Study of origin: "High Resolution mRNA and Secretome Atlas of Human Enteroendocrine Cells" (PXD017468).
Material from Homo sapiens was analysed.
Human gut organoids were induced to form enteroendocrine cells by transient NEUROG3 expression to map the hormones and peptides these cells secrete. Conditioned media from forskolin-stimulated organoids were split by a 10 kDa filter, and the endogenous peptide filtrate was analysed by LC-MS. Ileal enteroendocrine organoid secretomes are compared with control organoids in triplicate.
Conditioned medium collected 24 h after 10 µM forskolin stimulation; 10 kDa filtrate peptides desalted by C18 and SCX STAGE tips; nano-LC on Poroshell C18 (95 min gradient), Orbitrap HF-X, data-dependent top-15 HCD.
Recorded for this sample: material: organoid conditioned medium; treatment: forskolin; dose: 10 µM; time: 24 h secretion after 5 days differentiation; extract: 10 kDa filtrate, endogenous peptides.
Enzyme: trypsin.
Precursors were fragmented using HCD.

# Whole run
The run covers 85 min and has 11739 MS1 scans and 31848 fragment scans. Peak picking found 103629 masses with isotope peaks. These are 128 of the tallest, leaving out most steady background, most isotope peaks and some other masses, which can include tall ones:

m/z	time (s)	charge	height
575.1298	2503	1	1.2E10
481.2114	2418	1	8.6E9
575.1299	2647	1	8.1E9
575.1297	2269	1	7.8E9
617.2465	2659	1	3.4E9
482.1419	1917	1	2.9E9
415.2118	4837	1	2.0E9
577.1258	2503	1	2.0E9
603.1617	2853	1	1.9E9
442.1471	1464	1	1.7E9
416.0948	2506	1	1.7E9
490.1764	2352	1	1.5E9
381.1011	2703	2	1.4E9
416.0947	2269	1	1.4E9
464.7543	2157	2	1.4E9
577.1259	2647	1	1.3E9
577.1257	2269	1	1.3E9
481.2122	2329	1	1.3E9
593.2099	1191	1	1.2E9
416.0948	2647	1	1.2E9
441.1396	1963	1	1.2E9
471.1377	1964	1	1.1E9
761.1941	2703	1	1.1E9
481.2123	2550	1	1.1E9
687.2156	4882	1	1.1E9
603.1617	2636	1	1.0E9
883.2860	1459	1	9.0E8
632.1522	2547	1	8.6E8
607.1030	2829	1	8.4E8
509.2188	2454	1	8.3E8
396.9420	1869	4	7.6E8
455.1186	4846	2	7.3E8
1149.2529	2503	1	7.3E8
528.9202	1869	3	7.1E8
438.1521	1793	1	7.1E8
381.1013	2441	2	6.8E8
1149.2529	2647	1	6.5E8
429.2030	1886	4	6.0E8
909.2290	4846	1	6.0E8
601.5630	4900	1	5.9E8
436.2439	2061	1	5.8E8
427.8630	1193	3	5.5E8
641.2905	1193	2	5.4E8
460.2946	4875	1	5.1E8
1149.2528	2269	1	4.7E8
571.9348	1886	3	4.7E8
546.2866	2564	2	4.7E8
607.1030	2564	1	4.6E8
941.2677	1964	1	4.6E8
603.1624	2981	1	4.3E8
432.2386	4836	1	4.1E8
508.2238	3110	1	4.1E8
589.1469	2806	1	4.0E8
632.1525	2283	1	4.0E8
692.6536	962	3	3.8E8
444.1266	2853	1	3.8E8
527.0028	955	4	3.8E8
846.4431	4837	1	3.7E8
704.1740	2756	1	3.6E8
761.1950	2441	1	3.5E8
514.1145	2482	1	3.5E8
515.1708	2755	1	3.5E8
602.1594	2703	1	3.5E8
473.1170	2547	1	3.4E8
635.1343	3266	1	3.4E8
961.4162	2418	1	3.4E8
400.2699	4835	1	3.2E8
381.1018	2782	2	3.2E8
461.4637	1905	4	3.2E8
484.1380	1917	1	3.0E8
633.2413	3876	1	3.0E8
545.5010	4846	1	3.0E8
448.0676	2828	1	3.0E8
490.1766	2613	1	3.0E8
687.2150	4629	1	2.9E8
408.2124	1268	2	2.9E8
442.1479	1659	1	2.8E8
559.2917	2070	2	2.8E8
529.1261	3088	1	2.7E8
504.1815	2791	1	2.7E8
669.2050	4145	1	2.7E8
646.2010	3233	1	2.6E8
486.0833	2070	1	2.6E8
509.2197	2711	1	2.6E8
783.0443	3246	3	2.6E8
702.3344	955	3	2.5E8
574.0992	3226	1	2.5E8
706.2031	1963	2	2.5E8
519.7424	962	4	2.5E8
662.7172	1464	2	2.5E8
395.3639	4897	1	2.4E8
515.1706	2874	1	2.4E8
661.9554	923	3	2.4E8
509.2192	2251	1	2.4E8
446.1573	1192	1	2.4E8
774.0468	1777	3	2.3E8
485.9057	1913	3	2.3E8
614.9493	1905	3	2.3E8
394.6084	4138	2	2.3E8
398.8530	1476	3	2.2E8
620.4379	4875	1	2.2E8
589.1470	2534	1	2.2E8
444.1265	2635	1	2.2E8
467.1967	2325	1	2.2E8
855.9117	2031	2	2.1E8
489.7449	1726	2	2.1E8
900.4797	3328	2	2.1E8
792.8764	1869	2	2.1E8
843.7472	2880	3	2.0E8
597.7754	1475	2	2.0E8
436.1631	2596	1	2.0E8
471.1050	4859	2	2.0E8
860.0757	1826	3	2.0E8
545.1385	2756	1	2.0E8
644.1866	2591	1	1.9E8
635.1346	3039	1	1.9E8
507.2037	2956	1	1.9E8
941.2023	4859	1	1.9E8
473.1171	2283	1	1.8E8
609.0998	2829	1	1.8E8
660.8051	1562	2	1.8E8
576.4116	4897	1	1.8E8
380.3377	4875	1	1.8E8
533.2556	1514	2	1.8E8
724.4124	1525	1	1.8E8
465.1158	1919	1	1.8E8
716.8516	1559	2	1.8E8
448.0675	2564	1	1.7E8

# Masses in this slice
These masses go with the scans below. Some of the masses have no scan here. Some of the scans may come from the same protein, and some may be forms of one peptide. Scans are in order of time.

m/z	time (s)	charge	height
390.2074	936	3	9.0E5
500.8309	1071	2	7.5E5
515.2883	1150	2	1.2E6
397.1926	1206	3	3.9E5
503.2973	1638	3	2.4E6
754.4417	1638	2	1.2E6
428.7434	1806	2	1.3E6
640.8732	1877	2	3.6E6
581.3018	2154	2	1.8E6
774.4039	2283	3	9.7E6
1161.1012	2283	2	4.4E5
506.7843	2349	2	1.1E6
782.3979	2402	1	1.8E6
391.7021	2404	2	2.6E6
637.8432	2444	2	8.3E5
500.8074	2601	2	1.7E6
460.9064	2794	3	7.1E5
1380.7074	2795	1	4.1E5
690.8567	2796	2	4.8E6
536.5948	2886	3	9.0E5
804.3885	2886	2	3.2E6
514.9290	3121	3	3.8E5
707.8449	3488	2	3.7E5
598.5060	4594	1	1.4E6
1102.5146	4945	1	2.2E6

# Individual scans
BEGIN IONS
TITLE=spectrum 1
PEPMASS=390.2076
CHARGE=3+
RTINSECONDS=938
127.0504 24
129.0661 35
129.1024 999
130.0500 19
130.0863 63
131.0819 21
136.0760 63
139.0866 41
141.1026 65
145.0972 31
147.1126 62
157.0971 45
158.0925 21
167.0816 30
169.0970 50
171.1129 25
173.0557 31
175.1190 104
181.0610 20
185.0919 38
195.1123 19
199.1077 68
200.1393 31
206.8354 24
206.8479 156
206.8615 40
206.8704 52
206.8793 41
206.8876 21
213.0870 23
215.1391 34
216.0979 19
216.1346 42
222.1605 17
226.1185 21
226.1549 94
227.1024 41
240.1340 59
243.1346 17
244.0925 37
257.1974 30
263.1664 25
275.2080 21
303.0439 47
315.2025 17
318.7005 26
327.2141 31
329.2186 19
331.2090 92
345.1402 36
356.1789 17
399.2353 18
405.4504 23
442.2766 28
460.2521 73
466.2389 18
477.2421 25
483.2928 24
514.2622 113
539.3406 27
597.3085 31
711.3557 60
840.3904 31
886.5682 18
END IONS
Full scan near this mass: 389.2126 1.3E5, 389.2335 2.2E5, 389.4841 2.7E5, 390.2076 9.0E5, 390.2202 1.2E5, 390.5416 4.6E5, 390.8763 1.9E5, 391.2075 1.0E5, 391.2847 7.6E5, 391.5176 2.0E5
Call: SKIENHEGVR (prob. 0.99)
Source protein: Pyruvate kinase PKM (PKM, P14618)
Labelled peaks: y1 = 175.1190; y3 = 331.2090; y4 = 460.2521; y5 = 597.3085; y6 = 711.3557; y6(2+) = 356.1789; y7 = 840.3904; y8(2+) = 477.2421; b2 = 216.1346; b3 = 329.2186; y1-NH3 = 158.0925; b2-NH3 = 199.1077

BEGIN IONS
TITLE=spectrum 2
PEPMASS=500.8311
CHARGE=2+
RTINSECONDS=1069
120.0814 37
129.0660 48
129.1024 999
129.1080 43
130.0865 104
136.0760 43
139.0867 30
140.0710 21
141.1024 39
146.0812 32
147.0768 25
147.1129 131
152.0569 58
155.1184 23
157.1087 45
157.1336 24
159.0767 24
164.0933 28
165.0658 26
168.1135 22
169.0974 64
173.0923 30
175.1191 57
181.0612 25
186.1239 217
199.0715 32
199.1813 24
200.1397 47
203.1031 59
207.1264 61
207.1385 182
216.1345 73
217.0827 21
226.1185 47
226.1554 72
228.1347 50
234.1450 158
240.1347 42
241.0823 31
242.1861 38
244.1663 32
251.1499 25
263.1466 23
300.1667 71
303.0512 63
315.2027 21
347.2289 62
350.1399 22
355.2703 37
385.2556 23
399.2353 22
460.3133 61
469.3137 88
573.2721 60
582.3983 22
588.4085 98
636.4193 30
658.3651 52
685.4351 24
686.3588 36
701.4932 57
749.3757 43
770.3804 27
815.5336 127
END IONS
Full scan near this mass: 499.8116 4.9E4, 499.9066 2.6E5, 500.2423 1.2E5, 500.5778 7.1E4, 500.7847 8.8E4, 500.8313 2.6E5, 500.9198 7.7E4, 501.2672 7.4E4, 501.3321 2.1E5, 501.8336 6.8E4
Call: GKNIKIISK (prob. 0.99)
Source protein: Pyruvate kinase PKM (PKM, P14618)
Labelled peaks: y1 = 147.1129; y2 = 234.1450; y3 = 347.2289; y4 = 460.3133; y5 = 588.4085; y6 = 701.4932; y7 = 815.5336; b2 = 186.1239; b3 = 300.1667; b4(2+) = 207.1264; y1-H2O = 129.1024; y1-NH3 = 130.0865; y2-H2O = 216.1345; b2-H2O = 168.1135; b2-NH3 = 169.0974; b6-H2O = 636.4193; int. IKI = 355.2703; int. NIKI = 469.3137

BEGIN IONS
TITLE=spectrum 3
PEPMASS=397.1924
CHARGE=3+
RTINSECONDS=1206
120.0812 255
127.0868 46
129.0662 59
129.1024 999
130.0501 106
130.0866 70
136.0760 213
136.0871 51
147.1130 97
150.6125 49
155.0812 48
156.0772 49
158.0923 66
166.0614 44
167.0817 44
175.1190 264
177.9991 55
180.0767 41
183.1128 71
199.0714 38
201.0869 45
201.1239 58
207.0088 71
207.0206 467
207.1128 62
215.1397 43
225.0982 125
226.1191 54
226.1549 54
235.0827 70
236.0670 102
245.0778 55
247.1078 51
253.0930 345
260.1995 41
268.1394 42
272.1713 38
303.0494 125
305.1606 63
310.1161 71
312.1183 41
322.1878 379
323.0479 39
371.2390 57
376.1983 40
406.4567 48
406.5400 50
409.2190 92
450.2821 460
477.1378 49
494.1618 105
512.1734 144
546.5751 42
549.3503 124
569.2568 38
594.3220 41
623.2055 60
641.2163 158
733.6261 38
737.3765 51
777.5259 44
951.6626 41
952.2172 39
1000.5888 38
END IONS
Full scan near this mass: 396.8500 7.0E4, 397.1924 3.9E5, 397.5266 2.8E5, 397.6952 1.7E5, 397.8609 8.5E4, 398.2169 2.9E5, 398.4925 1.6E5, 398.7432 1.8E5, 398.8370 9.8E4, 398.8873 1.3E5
Call: DHGSDEVKFR (prob. 0.99)
Source protein: T-complex protein 1 subunit beta (CCT2, P78371)
Labelled peaks: y1 = 175.1190; y2 = 322.1878; y3 = 450.2821; y4 = 549.3503; b2 = 253.0930; b3 = 310.1161; b5 = 512.1734; b6 = 641.2163; y1-NH3 = 158.0923; y2-NH3 = 305.1606; b2-H2O = 235.0827; b5-H2O = 494.1618; b6-H2O = 623.2055; a2 = 225.0982; imm(F) = 120.0812

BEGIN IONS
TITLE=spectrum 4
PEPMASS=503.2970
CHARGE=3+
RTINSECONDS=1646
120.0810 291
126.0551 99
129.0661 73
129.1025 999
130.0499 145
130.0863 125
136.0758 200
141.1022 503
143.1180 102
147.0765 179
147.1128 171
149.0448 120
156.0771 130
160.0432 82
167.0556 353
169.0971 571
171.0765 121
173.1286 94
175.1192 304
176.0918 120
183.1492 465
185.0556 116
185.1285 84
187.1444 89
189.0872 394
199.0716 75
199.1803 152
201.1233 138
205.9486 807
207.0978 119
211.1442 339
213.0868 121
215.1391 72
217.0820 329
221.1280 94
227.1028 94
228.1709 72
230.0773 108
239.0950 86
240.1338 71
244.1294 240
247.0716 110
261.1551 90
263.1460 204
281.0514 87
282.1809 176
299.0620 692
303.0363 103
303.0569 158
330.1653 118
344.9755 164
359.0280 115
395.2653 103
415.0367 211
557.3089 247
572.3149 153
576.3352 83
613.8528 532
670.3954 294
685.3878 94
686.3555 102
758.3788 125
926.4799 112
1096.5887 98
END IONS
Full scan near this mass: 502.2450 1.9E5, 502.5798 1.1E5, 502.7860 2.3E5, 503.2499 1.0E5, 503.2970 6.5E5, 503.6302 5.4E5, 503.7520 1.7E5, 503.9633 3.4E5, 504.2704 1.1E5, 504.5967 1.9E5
Call: APIIAVTRNPQTAR (prob. 0.90)
Source protein: Pyruvate kinase PKM (PKM, P14618)
Labelled peaks: y1 = 175.1192; y5 = 572.3149; y6 = 686.3555; y10(2+) = 557.3089; y11(2+) = 613.8528; y12(2+) = 670.3954; b2 = 169.0971; b3 = 282.1809; b4 = 395.2653; y8-NH3 = 926.4799; y10-NH3 = 1096.5887; a2 = 141.1022

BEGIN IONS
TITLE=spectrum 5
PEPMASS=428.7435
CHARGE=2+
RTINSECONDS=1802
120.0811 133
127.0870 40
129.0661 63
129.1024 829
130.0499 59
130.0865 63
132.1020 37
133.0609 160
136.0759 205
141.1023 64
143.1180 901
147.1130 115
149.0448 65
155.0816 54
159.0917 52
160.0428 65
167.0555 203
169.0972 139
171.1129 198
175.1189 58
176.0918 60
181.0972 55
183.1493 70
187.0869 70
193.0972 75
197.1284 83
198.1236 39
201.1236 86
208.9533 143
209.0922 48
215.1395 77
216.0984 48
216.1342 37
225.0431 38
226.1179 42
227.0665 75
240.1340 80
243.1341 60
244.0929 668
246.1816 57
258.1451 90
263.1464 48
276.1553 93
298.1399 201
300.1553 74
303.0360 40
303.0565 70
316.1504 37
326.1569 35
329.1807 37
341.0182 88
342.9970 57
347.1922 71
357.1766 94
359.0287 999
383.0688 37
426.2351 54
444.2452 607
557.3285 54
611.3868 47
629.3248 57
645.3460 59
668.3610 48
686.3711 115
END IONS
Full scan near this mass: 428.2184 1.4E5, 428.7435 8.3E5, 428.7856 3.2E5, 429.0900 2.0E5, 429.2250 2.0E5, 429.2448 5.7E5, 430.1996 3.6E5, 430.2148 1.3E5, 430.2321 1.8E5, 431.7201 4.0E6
Call: GIEIPAEK (prob. 0.99)
Source protein: Pyruvate kinase PKM (PKM, P14618) (or a close relative)
Labelled peaks: y1 = 147.1130; y2 = 276.1553; y3 = 347.1922; y4 = 444.2452; y5 = 557.3285; y6 = 686.3711; b2 = 171.1129; b3 = 300.1553; y1-H2O = 129.1024; y1-NH3 = 130.0865; y2-H2O = 258.1451; y3-H2O = 329.1807; y4-H2O = 426.2351; y6-H2O = 668.3610; a2 = 143.1180; int. PAE = 298.1399

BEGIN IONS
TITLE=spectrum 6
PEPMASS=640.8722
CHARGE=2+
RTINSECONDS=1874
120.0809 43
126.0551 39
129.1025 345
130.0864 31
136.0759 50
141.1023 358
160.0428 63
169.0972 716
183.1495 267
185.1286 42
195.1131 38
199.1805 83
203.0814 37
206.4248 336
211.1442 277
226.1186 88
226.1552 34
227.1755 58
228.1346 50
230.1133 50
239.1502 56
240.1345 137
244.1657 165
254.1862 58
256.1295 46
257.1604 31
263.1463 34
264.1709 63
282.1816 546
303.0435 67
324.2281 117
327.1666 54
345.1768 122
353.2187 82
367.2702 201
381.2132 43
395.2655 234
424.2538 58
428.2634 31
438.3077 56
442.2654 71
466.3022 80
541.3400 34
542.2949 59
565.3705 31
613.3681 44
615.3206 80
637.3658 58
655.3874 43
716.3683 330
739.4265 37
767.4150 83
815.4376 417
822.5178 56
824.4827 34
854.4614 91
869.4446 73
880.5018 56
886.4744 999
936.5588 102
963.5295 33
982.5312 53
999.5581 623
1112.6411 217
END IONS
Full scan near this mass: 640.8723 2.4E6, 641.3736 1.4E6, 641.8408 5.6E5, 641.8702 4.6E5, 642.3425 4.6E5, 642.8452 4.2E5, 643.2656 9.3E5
Compared with scan 4, the neutral mass is about 227.14 Da lighter. Shared peaks include that scan's b2, b3 and b4. Moved by the same mass: scan 4's y5 to 345.1768 (y3 here).
Call: APIIAVTRNPQT (prob. 0.99)
Source protein: Pyruvate kinase PKM (PKM, P14618)
Labelled peaks: y3 = 345.1768; y5 = 615.3206; y6 = 716.3683; y7 = 815.4376; y8 = 886.4744; y9 = 999.5581; y10 = 1112.6411; b2 = 169.0972; b3 = 282.1816; b4 = 395.2655; b5 = 466.3022; b6 = 565.3705; b8 = 822.5178; b9 = 936.5588; y2-H2O = 230.1133; y3-H2O = 327.1666; y8-NH3 = 869.4446; y9-NH3 = 982.5312; b3-H2O = 264.1709; a2 = 141.1023; a3 = 254.1862; a4 = 367.2702; a5 = 438.3077; int. PI-CO = 183.1495; int. IA = 185.1286; int. II-CO = 199.1805; int. PI = 211.1442; int. PQ = 226.1186; int. II = 227.1755; int. PII = 324.2281; int. AVTR = 428.2634

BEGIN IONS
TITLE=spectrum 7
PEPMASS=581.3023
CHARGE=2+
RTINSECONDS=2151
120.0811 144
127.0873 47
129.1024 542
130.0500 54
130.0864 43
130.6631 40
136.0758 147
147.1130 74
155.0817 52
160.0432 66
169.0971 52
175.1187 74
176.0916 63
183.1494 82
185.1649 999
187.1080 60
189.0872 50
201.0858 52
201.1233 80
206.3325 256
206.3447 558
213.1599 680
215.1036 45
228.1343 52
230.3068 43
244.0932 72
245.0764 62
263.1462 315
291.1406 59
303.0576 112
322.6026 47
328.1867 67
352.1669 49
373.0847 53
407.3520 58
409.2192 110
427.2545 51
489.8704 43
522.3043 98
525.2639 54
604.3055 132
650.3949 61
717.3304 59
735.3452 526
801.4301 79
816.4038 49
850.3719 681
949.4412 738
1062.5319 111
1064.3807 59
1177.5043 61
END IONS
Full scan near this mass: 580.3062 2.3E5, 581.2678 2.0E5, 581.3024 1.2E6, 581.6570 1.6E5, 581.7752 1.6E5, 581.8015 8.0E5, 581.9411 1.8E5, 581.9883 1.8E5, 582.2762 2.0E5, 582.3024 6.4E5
Call: VLVDMSRVQD (prob. 0.99)
Source protein: T-complex protein 1 subunit beta (CCT2, P78371)
Labelled peaks: y5 = 604.3055; y6 = 735.3452; y7 = 850.3719; y8 = 949.4412; y9 = 1062.5319; b2 = 213.1599; b4 = 427.2545; b7 = 801.4301; y2-H2O = 244.0932; y2-NH3 = 245.0764; y6-H2O = 717.3304; a2 = 185.1649; int. VD-CO = 187.1080; int. VD = 215.1036; int. VQ = 228.1343; int. LVD = 328.1867

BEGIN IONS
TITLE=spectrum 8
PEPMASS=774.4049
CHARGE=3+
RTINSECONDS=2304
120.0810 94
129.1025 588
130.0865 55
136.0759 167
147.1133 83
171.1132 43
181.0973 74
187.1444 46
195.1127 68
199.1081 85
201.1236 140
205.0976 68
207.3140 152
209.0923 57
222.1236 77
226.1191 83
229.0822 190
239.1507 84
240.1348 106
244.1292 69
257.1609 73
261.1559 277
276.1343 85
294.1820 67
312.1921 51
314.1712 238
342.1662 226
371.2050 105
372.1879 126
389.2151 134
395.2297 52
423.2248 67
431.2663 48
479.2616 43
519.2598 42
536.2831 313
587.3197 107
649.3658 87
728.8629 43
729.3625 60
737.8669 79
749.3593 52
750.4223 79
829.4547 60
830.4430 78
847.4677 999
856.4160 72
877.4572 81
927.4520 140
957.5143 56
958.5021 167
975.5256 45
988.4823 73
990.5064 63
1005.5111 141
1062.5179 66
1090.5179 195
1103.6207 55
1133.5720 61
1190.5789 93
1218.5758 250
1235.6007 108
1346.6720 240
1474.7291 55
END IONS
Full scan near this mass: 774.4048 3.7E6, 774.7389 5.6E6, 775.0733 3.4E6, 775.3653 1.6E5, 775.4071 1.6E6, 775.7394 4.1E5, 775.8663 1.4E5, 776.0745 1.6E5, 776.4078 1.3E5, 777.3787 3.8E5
Call: (ac)-ADIQTERAYQKQPTIFQNK (prob. 0.99)
Source protein: Small ribosomal subunit protein uS17 (RPS11, P62280)
Labelled peaks: y1 = 147.1133; y2 = 261.1559; y3 = 389.2151; y3(2+) = 195.1127; y4 = 536.2831; y5 = 649.3658; y6 = 750.4223; y7 = 847.4677; y8 = 975.5256; y9 = 1103.6207; b2 = 229.0822; b3 = 342.1662; b7 = 856.4160; b8 = 927.4520; b9 = 1090.5179; b10 = 1218.5758; b11 = 1346.6720; b12 = 1474.7291; b12(2+) = 737.8669; y1-H2O = 129.1025; y1-NH3 = 130.0865; y2-NH3 = 244.1292; y3-H2O = 371.2050; y3-NH3 = 372.1879; y4-NH3 = 519.2598; y7-H2O = 829.4547; y7-NH3 = 830.4430; y8-H2O = 957.5143; y8-NH3 = 958.5021; y8-H2O(2+) = 479.2616; b12-H2O(2+) = 728.8629; a3 = 314.1712; a9 = 1062.5179; a10 = 1190.5789; int. PT-CO = 171.1132; int. PT-H2O = 181.0973; int. PT = 199.1081; int. QP = 226.1191; int. QK = 257.1609; int. FQ = 276.1343; int. PTI-H2O = 294.1820; int. PTI = 312.1921; int. PTIFQ = 587.3197; imm(F) = 120.0810; imm(Y) = 136.0759; b12-H2O(2+) M+1 = 729.3625

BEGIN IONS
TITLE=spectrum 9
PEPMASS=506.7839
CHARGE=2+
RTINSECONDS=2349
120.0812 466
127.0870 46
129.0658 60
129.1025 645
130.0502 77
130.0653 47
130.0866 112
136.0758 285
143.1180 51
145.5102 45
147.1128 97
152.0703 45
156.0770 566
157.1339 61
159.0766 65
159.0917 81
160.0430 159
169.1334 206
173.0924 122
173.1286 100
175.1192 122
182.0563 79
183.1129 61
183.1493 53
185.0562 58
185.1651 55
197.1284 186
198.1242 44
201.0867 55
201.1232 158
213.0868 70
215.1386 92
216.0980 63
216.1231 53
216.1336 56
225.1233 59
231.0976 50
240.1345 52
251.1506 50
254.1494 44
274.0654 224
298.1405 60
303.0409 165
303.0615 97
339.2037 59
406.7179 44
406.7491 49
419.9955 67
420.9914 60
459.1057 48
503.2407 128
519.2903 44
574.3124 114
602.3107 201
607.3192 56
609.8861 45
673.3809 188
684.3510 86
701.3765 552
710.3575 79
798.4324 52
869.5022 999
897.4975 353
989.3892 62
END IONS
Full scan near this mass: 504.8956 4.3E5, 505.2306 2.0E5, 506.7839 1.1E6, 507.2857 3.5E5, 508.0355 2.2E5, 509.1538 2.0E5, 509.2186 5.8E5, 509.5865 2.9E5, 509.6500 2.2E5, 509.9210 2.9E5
Call: NTMRVVPVP (prob. 0.99)
Source protein: Pyruvate kinase PKM (PKM, P14618)
Labelled peaks: y2 = 215.1386; b2 = 216.0980; b4 = 503.2407; b5 = 602.3107; b6 = 701.3765; b7 = 798.4324; b8 = 897.4975; y2-H2O = 197.1284; b6-NH3 = 684.3510; a5 = 574.3124; a6 = 673.3809; a8 = 869.5022

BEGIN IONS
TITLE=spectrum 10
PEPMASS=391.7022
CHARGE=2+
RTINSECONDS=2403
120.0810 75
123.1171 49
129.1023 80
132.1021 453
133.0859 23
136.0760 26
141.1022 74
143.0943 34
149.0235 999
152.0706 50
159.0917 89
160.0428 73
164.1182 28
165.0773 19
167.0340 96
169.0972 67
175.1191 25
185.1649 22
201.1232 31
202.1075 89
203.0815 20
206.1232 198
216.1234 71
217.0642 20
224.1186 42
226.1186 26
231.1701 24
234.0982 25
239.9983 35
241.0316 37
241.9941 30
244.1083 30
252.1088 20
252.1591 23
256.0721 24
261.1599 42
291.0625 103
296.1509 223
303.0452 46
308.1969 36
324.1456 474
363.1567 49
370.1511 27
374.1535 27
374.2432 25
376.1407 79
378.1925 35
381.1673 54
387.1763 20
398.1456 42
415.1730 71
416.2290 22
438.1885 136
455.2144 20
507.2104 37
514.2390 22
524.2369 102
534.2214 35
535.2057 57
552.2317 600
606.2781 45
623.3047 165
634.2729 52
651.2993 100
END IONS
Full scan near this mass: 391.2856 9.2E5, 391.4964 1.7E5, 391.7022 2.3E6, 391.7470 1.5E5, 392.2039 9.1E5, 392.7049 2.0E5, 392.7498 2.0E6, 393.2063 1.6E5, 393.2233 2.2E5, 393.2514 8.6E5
Call: HWGGNVL (prob. 0.95)
Source protein: Large ribosomal subunit protein eL8 (RPL7A, P62424)
Labelled peaks: y1 = 132.1021; y2 = 231.1701; b2 = 324.1456; b3 = 381.1673; b4 = 438.1885; b5 = 552.2317; b6 = 651.2993; b3-H2O = 363.1567; b5-H2O = 534.2214; b5-NH3 = 535.2057; b6-NH3 = 634.2729; a2 = 296.1509; a5 = 524.2369; a6 = 623.3047; int. WG = 244.1083; int. WGGN = 415.1730; imm(W) = 159.0917

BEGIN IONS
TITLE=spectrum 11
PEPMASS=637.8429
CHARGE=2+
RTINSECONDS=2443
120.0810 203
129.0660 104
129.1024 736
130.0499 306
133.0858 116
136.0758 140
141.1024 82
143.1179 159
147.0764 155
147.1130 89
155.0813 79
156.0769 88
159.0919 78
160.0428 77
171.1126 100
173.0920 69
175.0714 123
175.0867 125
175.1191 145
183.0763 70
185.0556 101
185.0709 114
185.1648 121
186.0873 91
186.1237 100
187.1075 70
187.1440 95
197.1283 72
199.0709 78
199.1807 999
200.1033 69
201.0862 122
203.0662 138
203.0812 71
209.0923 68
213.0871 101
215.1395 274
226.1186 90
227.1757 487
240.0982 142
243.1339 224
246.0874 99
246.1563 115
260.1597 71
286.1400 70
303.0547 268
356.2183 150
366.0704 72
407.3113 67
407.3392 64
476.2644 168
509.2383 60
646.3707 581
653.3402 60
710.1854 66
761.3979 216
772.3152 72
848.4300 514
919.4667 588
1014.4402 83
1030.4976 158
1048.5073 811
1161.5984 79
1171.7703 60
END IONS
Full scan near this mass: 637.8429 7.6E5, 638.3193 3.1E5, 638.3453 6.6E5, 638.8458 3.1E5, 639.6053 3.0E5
Call: ILEASDGIMVAR (prob. 0.99)
Source protein: Pyruvate kinase PKM (PKM, P14618)
Labelled peaks: y1 = 175.1191; y2 = 246.1563; y4 = 476.2644; y6 = 646.3707; y7 = 761.3979; y8 = 848.4300; y9 = 919.4667; y10 = 1048.5073; y11 = 1161.5984; b2 = 227.1757; b3 = 356.2183; y10-H2O = 1030.4976; a2 = 199.1807; int. GI-CO = 143.1179; int. GI = 171.1126; int. EA-CO = 173.0920; int. SD-CO = 175.0714; int. EA-H2O = 183.0763; int. SD-H2O = 185.0556; int. EA = 201.0862; int. SD = 203.0662; int. LE-CO = 215.1395; int. LE = 243.1339; int. DGI = 286.1400

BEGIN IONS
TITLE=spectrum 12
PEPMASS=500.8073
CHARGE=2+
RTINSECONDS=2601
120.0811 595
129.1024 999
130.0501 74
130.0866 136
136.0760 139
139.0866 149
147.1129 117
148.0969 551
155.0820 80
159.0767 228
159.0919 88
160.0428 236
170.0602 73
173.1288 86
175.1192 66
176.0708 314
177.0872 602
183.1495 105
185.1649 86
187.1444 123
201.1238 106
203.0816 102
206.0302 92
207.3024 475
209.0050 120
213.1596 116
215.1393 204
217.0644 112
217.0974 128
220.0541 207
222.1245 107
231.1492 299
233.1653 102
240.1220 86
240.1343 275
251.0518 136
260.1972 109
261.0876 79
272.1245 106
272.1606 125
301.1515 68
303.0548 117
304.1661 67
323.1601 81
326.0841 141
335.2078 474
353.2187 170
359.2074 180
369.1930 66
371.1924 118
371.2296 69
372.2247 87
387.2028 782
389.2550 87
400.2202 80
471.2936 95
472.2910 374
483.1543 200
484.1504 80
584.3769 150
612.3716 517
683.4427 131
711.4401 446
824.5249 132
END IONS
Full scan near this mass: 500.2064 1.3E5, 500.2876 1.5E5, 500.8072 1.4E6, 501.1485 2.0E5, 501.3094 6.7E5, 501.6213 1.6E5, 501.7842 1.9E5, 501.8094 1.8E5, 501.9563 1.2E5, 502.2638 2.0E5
Call: KGDVVIVLTG (prob. 0.99)
Source protein: Pyruvate kinase PKM (PKM, P14618)
Labelled peaks: y2 = 177.0872; b3 = 301.1515; b4 = 400.2202; b6 = 612.3716; b7 = 711.4401; b8 = 824.5249; y2-H2O = 159.0767; y3-H2O = 272.1606; y4-H2O = 371.2296; a4 = 372.2247; a6 = 584.3769; a7 = 683.4427

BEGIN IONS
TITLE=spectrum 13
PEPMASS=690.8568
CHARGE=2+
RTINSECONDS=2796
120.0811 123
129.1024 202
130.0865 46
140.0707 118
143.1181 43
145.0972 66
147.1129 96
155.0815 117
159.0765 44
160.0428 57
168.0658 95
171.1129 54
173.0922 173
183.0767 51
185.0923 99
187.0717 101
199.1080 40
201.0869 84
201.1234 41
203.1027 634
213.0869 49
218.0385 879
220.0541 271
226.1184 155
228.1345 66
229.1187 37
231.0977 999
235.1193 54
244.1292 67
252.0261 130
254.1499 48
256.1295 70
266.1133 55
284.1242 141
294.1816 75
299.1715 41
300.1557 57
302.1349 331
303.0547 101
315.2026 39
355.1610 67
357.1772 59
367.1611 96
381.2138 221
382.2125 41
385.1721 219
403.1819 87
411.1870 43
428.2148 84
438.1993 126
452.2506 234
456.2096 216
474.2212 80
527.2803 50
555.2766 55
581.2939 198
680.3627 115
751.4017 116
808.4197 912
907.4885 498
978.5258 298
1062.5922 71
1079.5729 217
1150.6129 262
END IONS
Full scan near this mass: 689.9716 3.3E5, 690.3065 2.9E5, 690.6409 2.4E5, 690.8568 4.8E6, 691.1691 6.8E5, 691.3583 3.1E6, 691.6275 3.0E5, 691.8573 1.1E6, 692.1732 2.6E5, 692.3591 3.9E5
Call: TEATAVGAVEASFK (prob. 0.99)
Source protein: Pyruvate kinase PKM (PKM, P14618)
Labelled peaks: y1 = 147.1129; y2 = 294.1816; y3 = 381.2138; y4 = 452.2506; y5 = 581.2939; y6 = 680.3627; y7 = 751.4017; y8 = 808.4197; y9 = 907.4885; y10 = 978.5258; y11 = 1079.5729; y12 = 1150.6129; b2 = 231.0977; b3 = 302.1349; b4 = 403.1819; b5 = 474.2212; y1-H2O = 129.1024; y1-NH3 = 130.0865; b2-H2O = 213.0869; b3-H2O = 284.1242; b4-H2O = 385.1721; b5-H2O = 456.2096; b6-H2O = 555.2766; a2 = 203.1027; int. AV-CO = 143.1181; int. AT-CO = 145.0972; int. AT-H2O = 155.0815; int. AS = 159.0765; int. AV = 171.1129; int. AT = 173.0922; int. EA-H2O = 183.0767; int. EA = 201.0869; int. VE-CO = 201.1234; int. ATA-H2O = 226.1184; int. AVG = 228.1345; int. VE = 229.1187; int. ATA = 244.1292; int. AVGA = 299.1715; int. AVE = 300.1557; int. GAVE = 357.1772; imm(F) = 120.0811

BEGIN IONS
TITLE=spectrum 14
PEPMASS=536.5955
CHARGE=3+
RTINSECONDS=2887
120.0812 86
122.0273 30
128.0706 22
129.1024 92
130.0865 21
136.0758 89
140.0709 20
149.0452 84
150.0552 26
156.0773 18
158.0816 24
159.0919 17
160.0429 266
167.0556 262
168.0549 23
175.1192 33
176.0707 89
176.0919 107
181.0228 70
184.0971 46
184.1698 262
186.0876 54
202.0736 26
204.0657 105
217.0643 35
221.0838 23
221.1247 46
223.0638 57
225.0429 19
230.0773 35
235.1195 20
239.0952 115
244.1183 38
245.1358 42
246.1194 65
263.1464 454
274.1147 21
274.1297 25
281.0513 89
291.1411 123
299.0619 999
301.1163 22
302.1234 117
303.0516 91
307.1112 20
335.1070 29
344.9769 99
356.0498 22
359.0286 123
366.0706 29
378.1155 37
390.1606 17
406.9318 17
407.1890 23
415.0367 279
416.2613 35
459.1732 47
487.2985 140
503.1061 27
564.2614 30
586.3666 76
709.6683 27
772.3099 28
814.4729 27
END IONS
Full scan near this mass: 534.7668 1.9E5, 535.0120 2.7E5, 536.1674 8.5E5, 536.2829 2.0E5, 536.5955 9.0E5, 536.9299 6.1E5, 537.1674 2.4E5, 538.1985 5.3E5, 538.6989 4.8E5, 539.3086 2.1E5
Call: DNAGYDSADLVAQLR (prob. 0.85); or something unlisted (prob. 0.15)
Source protein: T-complex protein 1 subunit beta (CCT2, P78371)
Labelled peaks: y1 = 175.1192; y3 = 416.2613; y4 = 487.2985; y5 = 586.3666; y7 = 814.4729; b2 = 230.0773; b3 = 301.1163; imm(Y) = 136.0758

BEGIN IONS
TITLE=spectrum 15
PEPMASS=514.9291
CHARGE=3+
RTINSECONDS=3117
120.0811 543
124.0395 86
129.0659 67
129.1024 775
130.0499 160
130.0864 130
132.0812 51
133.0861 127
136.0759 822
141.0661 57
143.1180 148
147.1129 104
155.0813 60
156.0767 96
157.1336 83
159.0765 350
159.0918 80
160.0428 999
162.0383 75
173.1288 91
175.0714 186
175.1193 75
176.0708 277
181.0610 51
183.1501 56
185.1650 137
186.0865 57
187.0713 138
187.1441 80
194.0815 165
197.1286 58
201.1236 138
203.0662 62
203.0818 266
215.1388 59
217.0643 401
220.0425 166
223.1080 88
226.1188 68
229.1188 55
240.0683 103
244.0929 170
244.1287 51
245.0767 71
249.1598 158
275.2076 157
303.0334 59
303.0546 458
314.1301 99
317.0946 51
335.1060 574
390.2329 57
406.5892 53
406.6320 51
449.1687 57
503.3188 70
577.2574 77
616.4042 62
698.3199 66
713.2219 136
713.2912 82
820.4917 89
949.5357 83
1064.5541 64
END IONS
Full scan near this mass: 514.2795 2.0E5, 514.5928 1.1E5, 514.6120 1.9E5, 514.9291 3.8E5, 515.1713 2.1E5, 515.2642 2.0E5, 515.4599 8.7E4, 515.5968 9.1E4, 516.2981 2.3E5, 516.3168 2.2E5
Call: DSYLDEGFLLDKK (prob. 0.99)
Source protein: T-complex protein 1 subunit beta (CCT2, P78371)
Labelled peaks: y1 = 147.1129; y2 = 275.2076; y3 = 390.2329; y4 = 503.3188; y5 = 616.4042; y7 = 820.4917; y8 = 949.5357; y9 = 1064.5541; b2 = 203.0662; y1-H2O = 129.1024; y1-NH3 = 130.0864; a2 = 175.0714; int. DEGF = 449.1687; imm(F) = 120.0811; imm(Y) = 136.0759

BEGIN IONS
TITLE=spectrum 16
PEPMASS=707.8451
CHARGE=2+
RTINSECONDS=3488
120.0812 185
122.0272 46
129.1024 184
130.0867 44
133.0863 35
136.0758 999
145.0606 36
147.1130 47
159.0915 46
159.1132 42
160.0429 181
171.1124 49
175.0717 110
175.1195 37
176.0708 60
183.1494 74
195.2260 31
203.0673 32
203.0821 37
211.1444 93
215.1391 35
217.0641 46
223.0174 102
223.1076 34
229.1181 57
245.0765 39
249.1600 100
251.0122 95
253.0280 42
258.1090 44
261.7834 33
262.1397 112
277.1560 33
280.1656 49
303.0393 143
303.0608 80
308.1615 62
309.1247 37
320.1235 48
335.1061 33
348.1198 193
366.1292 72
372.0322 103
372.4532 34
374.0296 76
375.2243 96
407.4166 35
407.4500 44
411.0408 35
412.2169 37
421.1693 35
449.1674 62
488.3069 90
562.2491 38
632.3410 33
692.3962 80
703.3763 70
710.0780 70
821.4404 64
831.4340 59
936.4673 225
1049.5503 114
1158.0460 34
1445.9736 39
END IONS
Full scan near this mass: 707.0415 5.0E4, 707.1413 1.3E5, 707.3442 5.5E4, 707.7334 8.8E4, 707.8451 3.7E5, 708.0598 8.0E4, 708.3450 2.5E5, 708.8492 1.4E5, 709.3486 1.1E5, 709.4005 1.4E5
Compared with scan 15, this peptide measures about 128.09 Da lighter. Shared peaks include that scan's b2 and y1. Shifted by that mass: scan 15's y3 to 262.1397 (y2 here), y4 to 375.2243 (y3 here), y5 to 488.3069 (y4 here), y7 to 692.3962 (y6 here), y8 to 821.4404 (y7 here).
Call: DSYLDEGFLLDK (prob. 0.99)
Source protein: T-complex protein 1 subunit beta (CCT2, P78371)
Labelled peaks: y1 = 147.1130; y2 = 262.1397; y3 = 375.2243; y4 = 488.3069; y6 = 692.3962; y7 = 821.4404; y8 = 936.4673; y9 = 1049.5503; b2 = 203.0673; b3 = 366.1292; y1-H2O = 129.1024; y1-NH3 = 130.0867; b3-H2O = 348.1198; a2 = 175.0717; int. LD = 229.1181; int. DE = 245.0765; int. YL-CO = 249.1600; int. YL = 277.1560; int. DEGF = 449.1674; imm(F) = 120.0812; imm(Y) = 136.0758

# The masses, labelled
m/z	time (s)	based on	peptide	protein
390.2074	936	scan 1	SKIENHEGVR	PKM
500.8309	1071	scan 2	GKNIKIISK	PKM
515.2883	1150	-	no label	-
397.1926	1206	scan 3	DHGSDEVKFR	CCT2
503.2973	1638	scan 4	APIIAVTRNPQTAR	PKM
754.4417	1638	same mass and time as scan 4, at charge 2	APIIAVTRNPQTAR	PKM
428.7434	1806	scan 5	GIEIPAEK	PKM (or a close relative)
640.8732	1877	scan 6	APIIAVTRNPQT	PKM
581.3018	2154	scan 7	VLVDMSRVQD	CCT2
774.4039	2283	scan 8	(ac)-ADIQTERAYQKQPTIFQNK	RPS11
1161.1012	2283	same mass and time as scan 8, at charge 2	(ac)-ADIQTERAYQKQPTIFQNK	RPS11
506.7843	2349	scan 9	NTMRVVPVP	PKM
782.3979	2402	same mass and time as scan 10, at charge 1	HWGGNVL	RPL7A
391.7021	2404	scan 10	HWGGNVL	RPL7A
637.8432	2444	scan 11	ILEASDGIMVAR	PKM
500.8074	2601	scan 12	KGDVVIVLTG	PKM
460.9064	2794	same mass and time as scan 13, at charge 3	TEATAVGAVEASFK	PKM
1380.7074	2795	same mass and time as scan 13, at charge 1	TEATAVGAVEASFK	PKM
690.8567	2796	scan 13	TEATAVGAVEASFK	PKM
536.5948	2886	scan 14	DNAGYDSADLVAQLR	CCT2
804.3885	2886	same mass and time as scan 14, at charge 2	DNAGYDSADLVAQLR	CCT2
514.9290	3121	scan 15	DSYLDEGFLLDKK	CCT2
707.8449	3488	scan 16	DSYLDEGFLLDK	CCT2
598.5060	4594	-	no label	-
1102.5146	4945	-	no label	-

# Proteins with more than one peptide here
- Scans 1, 2, 4, 5, 6, 9, 11, 12 and 13: 9 peptides of Pyruvate kinase PKM (PKM, P14618). These scans cover residues 262-278, 283-294, 298-305, 409-422, 448-461, 505-514 and 523-531 of its 531 residues. 1 of the peptides could also come from a close relative.
- Scans 3, 7, 14, 15 and 16: 5 peptides of T-complex protein 1 subunit beta (CCT2, P78371). These scans cover residues 83-92, 147-156, 211-223 and 452-466 of its 535 residues.